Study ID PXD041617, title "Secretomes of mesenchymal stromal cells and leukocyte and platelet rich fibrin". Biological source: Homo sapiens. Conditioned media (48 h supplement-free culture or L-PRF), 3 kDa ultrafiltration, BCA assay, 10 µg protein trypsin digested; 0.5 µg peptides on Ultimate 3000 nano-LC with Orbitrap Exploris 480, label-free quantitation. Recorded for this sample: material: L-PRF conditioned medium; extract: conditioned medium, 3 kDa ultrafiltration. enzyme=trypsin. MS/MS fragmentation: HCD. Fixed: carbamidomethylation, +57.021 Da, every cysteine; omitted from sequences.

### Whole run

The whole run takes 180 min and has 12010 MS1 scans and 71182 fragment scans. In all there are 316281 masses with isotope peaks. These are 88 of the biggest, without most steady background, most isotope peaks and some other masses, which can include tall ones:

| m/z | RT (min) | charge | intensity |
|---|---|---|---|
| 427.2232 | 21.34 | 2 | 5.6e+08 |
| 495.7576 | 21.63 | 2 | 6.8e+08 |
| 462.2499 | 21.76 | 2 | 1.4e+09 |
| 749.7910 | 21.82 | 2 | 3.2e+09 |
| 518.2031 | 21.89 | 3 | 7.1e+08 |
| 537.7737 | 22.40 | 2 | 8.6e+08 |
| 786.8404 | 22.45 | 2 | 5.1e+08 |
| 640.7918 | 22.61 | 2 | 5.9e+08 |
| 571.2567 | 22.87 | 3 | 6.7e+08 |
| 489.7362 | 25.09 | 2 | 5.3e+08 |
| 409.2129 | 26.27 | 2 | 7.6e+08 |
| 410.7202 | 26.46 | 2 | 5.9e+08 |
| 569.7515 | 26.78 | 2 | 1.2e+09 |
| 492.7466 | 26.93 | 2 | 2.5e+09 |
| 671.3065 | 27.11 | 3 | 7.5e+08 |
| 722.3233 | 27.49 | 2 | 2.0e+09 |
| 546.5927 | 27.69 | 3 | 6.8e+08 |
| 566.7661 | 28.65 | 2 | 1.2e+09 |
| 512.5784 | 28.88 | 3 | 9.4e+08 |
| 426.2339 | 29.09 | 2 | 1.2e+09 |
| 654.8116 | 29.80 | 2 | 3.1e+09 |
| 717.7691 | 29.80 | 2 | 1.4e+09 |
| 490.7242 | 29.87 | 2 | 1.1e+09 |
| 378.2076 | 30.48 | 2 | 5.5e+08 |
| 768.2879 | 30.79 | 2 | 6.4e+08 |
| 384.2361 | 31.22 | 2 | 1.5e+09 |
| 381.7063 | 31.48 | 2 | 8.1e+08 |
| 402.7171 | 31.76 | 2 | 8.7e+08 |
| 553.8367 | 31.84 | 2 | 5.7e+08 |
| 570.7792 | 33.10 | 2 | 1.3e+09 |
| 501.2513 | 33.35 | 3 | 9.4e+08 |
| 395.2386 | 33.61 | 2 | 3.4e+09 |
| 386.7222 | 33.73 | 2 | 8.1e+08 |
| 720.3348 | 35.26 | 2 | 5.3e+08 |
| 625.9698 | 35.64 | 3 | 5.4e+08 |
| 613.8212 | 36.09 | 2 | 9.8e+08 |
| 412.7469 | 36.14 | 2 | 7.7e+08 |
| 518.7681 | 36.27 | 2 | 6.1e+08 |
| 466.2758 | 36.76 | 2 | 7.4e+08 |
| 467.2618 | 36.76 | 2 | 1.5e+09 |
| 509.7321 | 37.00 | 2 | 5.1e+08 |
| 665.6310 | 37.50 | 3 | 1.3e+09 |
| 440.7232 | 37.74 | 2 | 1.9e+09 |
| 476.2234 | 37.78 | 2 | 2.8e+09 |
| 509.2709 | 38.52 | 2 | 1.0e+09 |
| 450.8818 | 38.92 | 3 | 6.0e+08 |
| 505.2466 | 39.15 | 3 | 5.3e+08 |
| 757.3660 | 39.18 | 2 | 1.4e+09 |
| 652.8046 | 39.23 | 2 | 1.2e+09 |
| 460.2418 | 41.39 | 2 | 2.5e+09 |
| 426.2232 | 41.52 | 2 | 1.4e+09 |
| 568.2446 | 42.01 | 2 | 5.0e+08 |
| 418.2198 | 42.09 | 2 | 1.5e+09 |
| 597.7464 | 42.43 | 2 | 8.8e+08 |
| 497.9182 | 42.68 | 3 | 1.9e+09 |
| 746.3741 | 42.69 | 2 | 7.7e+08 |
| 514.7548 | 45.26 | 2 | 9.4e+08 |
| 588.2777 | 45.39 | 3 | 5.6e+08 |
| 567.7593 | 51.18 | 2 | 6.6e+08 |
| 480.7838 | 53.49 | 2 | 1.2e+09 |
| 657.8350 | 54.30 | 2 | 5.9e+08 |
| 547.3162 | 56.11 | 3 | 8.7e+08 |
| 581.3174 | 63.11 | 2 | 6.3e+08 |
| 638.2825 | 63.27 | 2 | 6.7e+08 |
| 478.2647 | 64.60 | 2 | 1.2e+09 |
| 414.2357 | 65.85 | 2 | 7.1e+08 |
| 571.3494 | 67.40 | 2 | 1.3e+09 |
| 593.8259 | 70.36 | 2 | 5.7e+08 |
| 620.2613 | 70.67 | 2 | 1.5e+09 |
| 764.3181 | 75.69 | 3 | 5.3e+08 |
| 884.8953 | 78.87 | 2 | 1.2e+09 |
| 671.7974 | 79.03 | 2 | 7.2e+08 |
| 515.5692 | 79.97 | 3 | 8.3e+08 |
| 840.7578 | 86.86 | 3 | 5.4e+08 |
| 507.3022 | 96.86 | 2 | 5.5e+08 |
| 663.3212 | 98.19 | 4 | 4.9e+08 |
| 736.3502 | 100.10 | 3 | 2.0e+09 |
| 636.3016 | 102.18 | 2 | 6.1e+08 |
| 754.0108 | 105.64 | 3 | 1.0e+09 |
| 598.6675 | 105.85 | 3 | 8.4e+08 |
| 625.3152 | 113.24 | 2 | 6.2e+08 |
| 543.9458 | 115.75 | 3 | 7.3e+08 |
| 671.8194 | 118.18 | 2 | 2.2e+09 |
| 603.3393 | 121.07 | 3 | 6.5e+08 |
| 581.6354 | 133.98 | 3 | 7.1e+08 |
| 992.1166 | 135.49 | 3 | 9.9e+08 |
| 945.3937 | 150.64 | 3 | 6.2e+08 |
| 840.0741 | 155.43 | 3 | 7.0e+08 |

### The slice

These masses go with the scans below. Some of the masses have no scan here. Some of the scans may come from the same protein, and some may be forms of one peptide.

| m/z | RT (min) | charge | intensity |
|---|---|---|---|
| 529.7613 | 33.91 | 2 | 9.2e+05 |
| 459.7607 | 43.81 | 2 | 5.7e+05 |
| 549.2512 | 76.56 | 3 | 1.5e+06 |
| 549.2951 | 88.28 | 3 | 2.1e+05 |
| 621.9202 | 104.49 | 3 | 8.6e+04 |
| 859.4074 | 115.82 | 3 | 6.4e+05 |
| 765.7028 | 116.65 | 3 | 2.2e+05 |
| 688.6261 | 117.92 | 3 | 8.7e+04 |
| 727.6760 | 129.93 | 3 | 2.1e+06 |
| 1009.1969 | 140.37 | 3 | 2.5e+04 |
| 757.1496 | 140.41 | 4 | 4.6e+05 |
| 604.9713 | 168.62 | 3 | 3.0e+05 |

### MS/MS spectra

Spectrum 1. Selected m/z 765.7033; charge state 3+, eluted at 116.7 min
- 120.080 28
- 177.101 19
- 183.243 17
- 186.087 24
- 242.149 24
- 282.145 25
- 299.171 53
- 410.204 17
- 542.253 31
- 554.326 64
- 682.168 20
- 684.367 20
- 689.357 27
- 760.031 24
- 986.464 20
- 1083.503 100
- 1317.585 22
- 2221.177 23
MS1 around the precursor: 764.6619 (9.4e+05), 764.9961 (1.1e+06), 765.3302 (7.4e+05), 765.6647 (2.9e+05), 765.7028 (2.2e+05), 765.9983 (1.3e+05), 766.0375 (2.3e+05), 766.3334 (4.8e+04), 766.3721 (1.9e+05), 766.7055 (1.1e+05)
Match: QGLQLGFSFSFPCHQTGLDR
P(correct): 90%
Also possible: n/a
Source protein: Hexokinase-3 (HK3, P52790)
Explained peaks:
120.08  immonium F
186.09  b2
242.15  LQ internal
282.15  b3-NH3
299.17  b3
410.20  b4-NH3
542.25  y9 2+
689.36  y6
760.03  precursor-NH3 3+
1083.50  y9
1317.59  y11

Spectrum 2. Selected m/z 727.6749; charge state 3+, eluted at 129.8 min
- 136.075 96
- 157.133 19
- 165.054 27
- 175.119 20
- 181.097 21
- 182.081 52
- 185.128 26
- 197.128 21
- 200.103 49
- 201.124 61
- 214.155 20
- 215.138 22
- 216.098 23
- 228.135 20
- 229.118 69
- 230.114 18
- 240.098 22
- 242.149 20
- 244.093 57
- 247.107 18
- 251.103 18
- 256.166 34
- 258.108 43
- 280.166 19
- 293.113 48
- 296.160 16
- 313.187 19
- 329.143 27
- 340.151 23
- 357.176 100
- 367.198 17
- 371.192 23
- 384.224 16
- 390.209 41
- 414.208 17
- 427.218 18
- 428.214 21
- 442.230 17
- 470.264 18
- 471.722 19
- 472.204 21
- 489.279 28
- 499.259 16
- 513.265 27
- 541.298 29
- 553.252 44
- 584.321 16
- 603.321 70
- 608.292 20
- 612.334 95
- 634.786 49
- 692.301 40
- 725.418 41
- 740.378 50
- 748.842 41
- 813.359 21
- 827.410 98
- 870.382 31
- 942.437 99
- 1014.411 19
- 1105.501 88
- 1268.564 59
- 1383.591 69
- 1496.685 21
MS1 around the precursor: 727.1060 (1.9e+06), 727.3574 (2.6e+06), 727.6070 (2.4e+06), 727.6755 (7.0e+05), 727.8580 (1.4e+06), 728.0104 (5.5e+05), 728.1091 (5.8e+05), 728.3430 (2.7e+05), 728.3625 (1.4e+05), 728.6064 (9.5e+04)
Match: AQELNELDYYDSHNVNTR
P(correct): 90%
Also possible: n/a
Source protein: Alpha-actinin-4 (ACTN4, O43707)
Explained peaks:
136.08  immonium Y
175.12  y1
200.10  b2
201.12  LD-CO internal
216.10  NT internal
228.14  LN internal
229.12  LD internal
230.11  QE-CO internal
240.10  QE-H2O internal
244.09  NE internal
258.11  QE internal
329.14  b3
357.18  ELN internal
371.19  QEL internal
390.21  y3
414.21  y7 2+
442.23  b4
471.72  y8 2+
472.20  NELD internal
489.28  y4
553.25  y9 2+
603.32  y5
634.79  y10 2+
692.30  y11 2+
740.38  y6
748.84  y12 2+
813.36  y13 2+
827.41  y7
870.38  y14 2+
942.44  y8
1105.50  y9
1268.56  y10
1383.59  y11
1496.69  y12

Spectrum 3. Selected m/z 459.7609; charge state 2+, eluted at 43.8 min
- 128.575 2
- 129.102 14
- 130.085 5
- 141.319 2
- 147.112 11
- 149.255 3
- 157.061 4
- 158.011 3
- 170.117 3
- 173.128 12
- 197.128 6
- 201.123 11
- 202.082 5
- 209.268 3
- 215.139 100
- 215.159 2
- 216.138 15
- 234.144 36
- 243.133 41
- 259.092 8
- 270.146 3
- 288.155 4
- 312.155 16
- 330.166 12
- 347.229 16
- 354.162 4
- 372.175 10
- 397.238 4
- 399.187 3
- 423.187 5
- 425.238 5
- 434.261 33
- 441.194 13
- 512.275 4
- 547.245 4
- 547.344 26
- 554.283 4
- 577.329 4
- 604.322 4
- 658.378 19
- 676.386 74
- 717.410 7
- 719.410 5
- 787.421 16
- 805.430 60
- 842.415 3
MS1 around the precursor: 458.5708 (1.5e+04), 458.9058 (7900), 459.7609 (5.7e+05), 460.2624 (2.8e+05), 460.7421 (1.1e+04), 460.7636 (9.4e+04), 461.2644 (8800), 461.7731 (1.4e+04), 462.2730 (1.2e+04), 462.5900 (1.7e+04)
Match: LEELSLSK
P(correct): 99%
Also possible: n/a
Source protein: Lymphocyte-specific protein 1 (LSP1, P33241)
Explained peaks:
129.10  y1-H2O
130.09  y1-NH3
147.11  y1
173.13  LS-CO internal
201.12  LS internal
215.14  a2
234.14  y2
243.13  b2
259.09  EE internal
270.15  SLS-H2O internal
288.16  SLS internal
312.16  ELS-H2O internal
330.17  ELS internal
347.23  y3
354.16  b3-H2O
372.18  b3
434.26  y4
547.34  y5
554.28  b5-H2O
658.38  y6-H2O
676.39  y6
787.42  y7-H2O
805.43  y7

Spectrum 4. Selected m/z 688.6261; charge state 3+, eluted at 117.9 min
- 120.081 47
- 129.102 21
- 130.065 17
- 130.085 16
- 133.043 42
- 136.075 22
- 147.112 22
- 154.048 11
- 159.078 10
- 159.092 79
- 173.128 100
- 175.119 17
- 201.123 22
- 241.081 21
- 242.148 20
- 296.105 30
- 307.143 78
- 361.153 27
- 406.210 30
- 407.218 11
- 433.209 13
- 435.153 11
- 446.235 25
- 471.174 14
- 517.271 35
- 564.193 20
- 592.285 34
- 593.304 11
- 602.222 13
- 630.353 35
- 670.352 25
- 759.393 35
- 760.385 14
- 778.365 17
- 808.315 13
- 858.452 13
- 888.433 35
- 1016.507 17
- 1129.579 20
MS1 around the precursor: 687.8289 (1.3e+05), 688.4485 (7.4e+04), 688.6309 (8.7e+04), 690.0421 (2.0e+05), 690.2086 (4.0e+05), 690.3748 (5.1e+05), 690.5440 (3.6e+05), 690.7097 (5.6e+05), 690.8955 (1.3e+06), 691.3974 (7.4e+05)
Match: SICYFEQENDWWVCK
P(correct): 99%
Also possible: n/a
Source protein: Actin-related protein 2/3 complex subunit 1B (ARPC1B, O15143)
Explained peaks:
120.08  immonium F
129.10  y1-H2O
130.09  y1-NH3
133.04  immonium C(cam)
136.08  immonium Y
147.11  y1
159.09  immonium W
173.13  a2
201.12  b2
307.14  y2
361.15  b3
406.21  y3
592.29  y4
778.37  y5

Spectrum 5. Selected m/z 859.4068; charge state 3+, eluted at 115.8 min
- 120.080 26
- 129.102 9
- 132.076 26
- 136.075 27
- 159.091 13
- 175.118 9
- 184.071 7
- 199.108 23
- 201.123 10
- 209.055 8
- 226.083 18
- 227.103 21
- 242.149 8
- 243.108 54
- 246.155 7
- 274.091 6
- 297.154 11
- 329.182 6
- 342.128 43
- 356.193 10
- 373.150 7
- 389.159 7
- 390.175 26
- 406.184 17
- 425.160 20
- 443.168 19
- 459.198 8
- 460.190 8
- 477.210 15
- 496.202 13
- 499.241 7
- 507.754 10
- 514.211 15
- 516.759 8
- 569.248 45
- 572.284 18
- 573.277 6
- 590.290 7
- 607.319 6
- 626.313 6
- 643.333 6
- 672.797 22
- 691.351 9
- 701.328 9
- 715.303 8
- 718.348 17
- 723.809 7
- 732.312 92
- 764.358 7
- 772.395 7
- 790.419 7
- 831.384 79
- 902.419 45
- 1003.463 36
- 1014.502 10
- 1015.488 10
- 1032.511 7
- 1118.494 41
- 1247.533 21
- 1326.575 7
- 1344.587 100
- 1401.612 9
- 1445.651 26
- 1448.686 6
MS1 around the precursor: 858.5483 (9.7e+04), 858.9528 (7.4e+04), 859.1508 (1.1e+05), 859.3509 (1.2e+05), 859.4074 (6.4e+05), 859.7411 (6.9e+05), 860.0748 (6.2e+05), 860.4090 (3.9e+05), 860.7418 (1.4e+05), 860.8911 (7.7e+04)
Match: NQFSLQLNSVTPEDTAVYYCAR
P(correct): 99%
Also possible: n/a
Source protein: Immunoglobulin heavy variable 6-1 (IGHV6-1, A0A0B4J1U7)
Explained peaks:
120.08  immonium F
136.08  immonium Y
175.12  y1
199.11  TP internal
201.12  SL internal
226.08  b2-NH3
227.10  PE internal
242.15  LQ internal
243.11  b2
246.16  y2
329.18  SLQ internal
342.13  PED internal
356.19  QLN internal
373.15  b3-NH3
389.16  y3-NH3
390.18  b3
406.18  y3
459.20  b4-H2O
477.21  b4
514.21  PEDTA internal
569.25  y4
572.28  b5-H2O
590.29  b5
672.80  y11 2+
701.33  b6-NH3
718.35  b6
732.31  y5
831.38  y6
902.42  y7
1003.46  y8
1014.50  b9-H2O
1015.49  b9-NH3
1032.51  b9
1118.49  y9
1247.53  y10
1326.58  y11-H2O
1344.59  y11
1445.65  y12

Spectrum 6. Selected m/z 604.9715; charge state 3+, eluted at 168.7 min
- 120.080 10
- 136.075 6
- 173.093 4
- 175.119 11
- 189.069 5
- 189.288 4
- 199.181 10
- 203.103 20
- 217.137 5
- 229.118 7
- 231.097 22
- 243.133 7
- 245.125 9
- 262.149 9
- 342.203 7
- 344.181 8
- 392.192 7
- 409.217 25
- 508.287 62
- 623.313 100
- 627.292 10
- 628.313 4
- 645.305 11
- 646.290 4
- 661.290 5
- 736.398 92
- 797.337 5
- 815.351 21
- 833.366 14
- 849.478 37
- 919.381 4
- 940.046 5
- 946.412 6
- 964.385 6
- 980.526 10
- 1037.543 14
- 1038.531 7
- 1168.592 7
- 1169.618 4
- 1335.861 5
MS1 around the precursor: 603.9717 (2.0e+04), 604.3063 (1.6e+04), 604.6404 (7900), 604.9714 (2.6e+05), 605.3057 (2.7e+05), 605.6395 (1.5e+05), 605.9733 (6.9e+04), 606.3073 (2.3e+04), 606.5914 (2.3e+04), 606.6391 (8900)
Match: TELETAMGMIIDVFSR
P(correct): 90%
Also possible: n/a
Source protein: Protein S100-P (S100P, P25815)
Explained peaks:
120.08  immonium F
173.09  TA internal
175.12  y1
189.07  MG internal
203.10  a2
229.12  ID internal
231.10  b2
243.13  EL internal
245.13  y2-NH3
262.15  y2
342.20  IID internal
344.18  b3
392.19  y3-NH3
409.22  y3
508.29  y4
623.31  y5
627.29  b6-H2O
645.31  b6
736.40  y6
815.35  b8-H2O
833.37  b8
849.48  y7
980.53  y8
1037.54  y9
1168.59  y10

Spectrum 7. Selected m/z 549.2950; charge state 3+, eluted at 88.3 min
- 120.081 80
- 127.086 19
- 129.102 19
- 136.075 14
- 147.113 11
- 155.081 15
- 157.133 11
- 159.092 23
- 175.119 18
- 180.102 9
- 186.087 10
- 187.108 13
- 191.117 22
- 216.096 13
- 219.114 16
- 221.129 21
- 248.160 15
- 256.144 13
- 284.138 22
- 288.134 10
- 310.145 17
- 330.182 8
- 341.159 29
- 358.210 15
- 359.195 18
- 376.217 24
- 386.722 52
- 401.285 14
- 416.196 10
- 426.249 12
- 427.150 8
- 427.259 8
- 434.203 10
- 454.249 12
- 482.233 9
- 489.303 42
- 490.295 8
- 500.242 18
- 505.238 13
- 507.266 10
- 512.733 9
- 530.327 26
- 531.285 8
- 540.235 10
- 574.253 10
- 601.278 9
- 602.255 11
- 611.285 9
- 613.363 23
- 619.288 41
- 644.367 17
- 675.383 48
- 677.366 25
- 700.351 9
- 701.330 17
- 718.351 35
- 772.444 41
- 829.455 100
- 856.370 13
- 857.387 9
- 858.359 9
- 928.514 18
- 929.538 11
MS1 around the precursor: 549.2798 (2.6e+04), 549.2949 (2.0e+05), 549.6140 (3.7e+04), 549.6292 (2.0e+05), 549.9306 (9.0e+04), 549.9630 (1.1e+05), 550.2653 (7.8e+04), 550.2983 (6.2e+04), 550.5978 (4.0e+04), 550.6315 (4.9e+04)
Match: FASQANVVGPWIQTK
P(correct): 99%
Also possible: n/a
Source protein: Alpha-actinin-4 (ACTN4, O43707)
Explained peaks:
120.08  immonium F
127.09  GP-CO internal
129.10  y1-H2O
147.11  y1
155.08  GP internal
159.09  immonium W
180.10  y3-NH3 2+
186.09  AN internal
191.12  a2
216.10  SQ internal
219.11  b2
248.16  y2
256.14  PW-CO internal
284.14  PW internal
288.13  b3-H2O
341.16  GPW internal
358.21  y3-H2O
359.20  y3-NH3
376.22  y3
386.72  y6 2+
416.20  b4-H2O
434.20  b4
489.30  y4
505.24  b5
601.28  b6-H2O
602.26  b6-NH3
619.29  b6
675.38  y5
700.35  b7-H2O
701.33  b7-NH3
718.35  b7
772.44  y6
829.46  y7
928.51  y8

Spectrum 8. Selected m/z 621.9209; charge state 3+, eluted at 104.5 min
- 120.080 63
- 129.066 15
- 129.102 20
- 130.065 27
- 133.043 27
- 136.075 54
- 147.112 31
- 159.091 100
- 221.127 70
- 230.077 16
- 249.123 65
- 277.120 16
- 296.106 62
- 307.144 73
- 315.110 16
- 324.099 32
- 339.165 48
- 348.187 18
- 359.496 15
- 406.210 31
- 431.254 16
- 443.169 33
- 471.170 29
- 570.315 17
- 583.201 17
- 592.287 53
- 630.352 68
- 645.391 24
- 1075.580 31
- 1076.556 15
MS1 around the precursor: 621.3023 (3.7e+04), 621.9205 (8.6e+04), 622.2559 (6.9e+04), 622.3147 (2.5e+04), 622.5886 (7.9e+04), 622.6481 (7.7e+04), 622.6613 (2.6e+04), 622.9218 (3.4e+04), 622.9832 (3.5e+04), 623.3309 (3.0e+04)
Relative to scan 4, the neutral mass is about 200.12 Da lighter. Recurring here: scan 4's y1, y2, y3 and y4.
Match: CYFEQENDWWVCK
P(correct): 99%
Also possible: n/a
Source protein: Actin-related protein 2/3 complex subunit 1B (ARPC1B, O15143)
Explained peaks:
120.08  immonium F
129.10  y1-H2O
133.04  a1
136.08  immonium Y
147.11  y1
159.09  immonium W
230.08  ND internal
249.12  FE-CO internal
277.12  FE internal
296.11  a2
307.14  y2
324.10  b2
406.21  y3
443.17  a3
471.17  b3
592.29  y4

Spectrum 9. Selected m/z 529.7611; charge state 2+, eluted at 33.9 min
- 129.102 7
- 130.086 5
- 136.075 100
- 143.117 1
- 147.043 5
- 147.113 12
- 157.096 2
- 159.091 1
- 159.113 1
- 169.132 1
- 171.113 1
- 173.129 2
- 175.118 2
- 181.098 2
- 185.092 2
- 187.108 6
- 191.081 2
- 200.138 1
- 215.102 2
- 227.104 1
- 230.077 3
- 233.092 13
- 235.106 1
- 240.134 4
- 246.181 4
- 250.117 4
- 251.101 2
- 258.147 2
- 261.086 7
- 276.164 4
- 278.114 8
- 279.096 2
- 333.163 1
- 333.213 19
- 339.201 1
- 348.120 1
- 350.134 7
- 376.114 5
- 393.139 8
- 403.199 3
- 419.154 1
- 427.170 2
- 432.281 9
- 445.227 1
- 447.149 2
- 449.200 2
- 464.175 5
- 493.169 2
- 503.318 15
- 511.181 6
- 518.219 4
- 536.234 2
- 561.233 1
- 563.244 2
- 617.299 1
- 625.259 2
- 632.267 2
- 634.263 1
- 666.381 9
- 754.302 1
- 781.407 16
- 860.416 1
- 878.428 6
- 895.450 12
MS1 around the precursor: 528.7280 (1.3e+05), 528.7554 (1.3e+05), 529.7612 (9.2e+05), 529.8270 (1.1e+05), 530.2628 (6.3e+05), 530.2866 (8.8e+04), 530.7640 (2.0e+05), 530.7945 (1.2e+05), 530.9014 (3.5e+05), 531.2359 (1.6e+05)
Match: YNDYAVSVK
P(correct): 99%
Also possible: n/a
Source protein: Immunoglobulin heavy variable 6-1 (IGHV6-1, A0A0B4J1U7)
Explained peaks:
129.10  y1-H2O
130.09  y1-NH3
136.08  immonium Y
143.12  AV-CO internal
147.11  y1
159.11  VS-CO internal
171.11  AV internal
187.11  VS internal
230.08  ND internal
235.11  YA internal
240.13  AVS-H2O internal
246.18  y2
250.12  a2
251.10  DY-CO internal
258.15  AVS internal
261.09  b2-NH3
278.11  b2
279.10  DY internal
333.21  y3
350.13  DYA internal
376.11  b3-NH3
393.14  b3
432.28  y4
449.20  DYAV internal
464.18  NDYA internal
503.32  y5
666.38  y6
781.41  y7
878.43  y8-NH3
895.45  y8

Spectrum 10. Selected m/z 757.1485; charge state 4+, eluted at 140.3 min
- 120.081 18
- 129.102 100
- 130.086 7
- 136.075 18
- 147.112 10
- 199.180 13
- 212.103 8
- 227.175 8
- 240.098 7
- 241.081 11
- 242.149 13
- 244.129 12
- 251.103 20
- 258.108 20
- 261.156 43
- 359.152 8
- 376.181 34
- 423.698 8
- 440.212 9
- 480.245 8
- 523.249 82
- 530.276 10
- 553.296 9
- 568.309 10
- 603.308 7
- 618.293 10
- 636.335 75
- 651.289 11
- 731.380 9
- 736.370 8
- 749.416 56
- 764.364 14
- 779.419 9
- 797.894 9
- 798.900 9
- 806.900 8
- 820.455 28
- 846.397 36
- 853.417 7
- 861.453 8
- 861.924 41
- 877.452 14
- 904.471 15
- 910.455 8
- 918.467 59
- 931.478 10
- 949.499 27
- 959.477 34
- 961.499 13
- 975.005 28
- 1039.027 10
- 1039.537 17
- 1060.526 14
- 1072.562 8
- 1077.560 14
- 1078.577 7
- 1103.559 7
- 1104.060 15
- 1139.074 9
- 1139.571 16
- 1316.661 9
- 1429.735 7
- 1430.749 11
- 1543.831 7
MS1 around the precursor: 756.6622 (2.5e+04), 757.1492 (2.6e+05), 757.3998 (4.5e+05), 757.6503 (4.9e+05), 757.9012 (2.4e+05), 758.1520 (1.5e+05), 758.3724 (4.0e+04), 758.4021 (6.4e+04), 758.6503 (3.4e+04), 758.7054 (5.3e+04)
Match: DYKPNLDLLEQQHQLIQEALIFDNK
P(correct): 99%
Also possible: n/a
Source protein: Alpha-actinin-4 (ACTN4, O43707)
Explained peaks:
120.08  immonium F
129.10  y1-H2O
130.09  y1-NH3
136.08  immonium Y
147.11  y1
199.18  LL-CO internal
212.10  PN internal
227.18  LL internal
240.10  EQ-H2O internal
242.15  QL internal
244.13  y2-NH3
251.10  a2
258.11  EQ internal
261.16  y2
359.15  y3-NH3
376.18  y3
423.70  b7 2+
440.21  PNLD internal
480.25  b8 2+
523.25  y4
530.28  y9-H2O 2+
553.30  PNLDL internal
618.29  b5
636.34  y5
731.38  b6
749.42  y6
797.89  b13 2+
820.46  y7
846.40  b7
853.42  b14-NH3 2+
861.92  b14 2+
904.47  y15-NH3 2+
918.47  b15 2+
931.48  y8-H2O
949.50  y8
959.48  b8
975.01  b16 2+
1039.03  b17 2+
1039.54  b17 2+ M+1
1060.53  y9-NH3
1072.56  b9
1077.56  y9
1103.56  b18 2+
1104.06  b18 2+ M+1
1139.07  b19 2+
1139.57  b19 2+ M+1

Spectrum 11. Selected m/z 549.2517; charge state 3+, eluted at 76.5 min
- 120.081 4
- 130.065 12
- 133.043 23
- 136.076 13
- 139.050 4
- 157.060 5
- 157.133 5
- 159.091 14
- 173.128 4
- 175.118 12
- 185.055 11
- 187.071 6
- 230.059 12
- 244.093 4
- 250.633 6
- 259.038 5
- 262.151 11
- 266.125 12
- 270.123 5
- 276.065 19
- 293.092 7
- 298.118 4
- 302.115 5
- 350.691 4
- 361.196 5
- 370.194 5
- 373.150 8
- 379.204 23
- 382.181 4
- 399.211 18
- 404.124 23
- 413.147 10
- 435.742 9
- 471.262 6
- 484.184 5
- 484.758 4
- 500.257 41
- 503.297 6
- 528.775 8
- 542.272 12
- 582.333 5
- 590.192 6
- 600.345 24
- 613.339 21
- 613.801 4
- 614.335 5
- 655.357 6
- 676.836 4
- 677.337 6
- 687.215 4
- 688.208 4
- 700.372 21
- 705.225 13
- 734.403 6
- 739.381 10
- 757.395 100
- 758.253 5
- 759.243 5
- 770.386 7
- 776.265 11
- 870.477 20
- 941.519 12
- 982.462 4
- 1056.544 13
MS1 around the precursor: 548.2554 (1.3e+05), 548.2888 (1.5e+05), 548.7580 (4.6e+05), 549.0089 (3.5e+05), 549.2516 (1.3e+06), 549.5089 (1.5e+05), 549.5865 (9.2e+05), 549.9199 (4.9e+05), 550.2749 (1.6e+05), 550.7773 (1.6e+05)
Match: CDQWDALGSLTHSR
P(correct): 99%
Also possible: n/a
Source protein: Alpha-actinin-4 (ACTN4, O43707)
Explained peaks:
133.04  a1
159.09  immonium W
175.12  y1
187.07  DA internal
244.09  DQ internal
250.63  y4 2+
262.15  y2
276.07  b2
302.12  WD internal
350.69  y6 2+
370.19  y7-H2O 2+
373.15  WDA internal
379.20  y7 2+
382.18  y3-NH3
399.21  y3
404.12  b3
435.74  y8 2+
471.26  y9 2+
500.26  y4
528.78  y10 2+
613.34  y5
676.84  y12-H2O 2+
677.34  y12-NH3 2+
687.22  b5-H2O
688.21  b5-NH3
700.37  y6
705.23  b5
739.38  y7-H2O
757.40  y7
758.25  b6-H2O
759.24  b6-NH3
776.27  b6
870.48  y8
941.52  y9
1056.54  y10

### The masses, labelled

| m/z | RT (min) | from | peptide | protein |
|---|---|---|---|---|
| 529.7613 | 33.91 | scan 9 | YNDYAVSVK | IGHV6-1 |
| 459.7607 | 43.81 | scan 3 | LEELSLSK | LSP1 |
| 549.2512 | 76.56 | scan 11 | CDQWDALGSLTHSR | ACTN4 |
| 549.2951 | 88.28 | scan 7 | FASQANVVGPWIQTK | ACTN4 |
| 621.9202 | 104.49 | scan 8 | CYFEQENDWWVCK | ARPC1B |
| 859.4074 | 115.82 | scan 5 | NQFSLQLNSVTPEDTAVYYCAR | IGHV6-1 |
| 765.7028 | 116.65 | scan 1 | QGLQLGFSFSFPCHQTGLDR | HK3 |
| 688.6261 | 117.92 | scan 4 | SICYFEQENDWWVCK | ARPC1B |
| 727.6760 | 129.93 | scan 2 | AQELNELDYYDSHNVNTR | ACTN4 |
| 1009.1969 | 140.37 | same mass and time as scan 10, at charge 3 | DYKPNLDLLEQQHQLIQEALIFDNK | ACTN4 |
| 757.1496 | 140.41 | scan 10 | DYKPNLDLLEQQHQLIQEALIFDNK | ACTN4 |
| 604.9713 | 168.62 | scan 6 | TELETAMGMIIDVFSR | S100P |

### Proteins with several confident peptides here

- Scans 2, 7, 10 and 11: 4 peptides of Alpha-actinin-4 (ACTN4, O43707). These scans cover residues 477-494, 499-512, 654-668 and 699-723 of its 911 residues.
- Scans 4 and 8: 2 peptides of Actin-related protein 2/3 complex subunit 1B (ARPC1B, O15143). These scans cover residues 121-135 of its 372 residues.
- Scans 5 and 9: 2 peptides of Immunoglobulin heavy variable 6-1 (IGHV6-1, A0A0B4J1U7). These scans cover residues 80-88 and 100-121 of its 121 residues.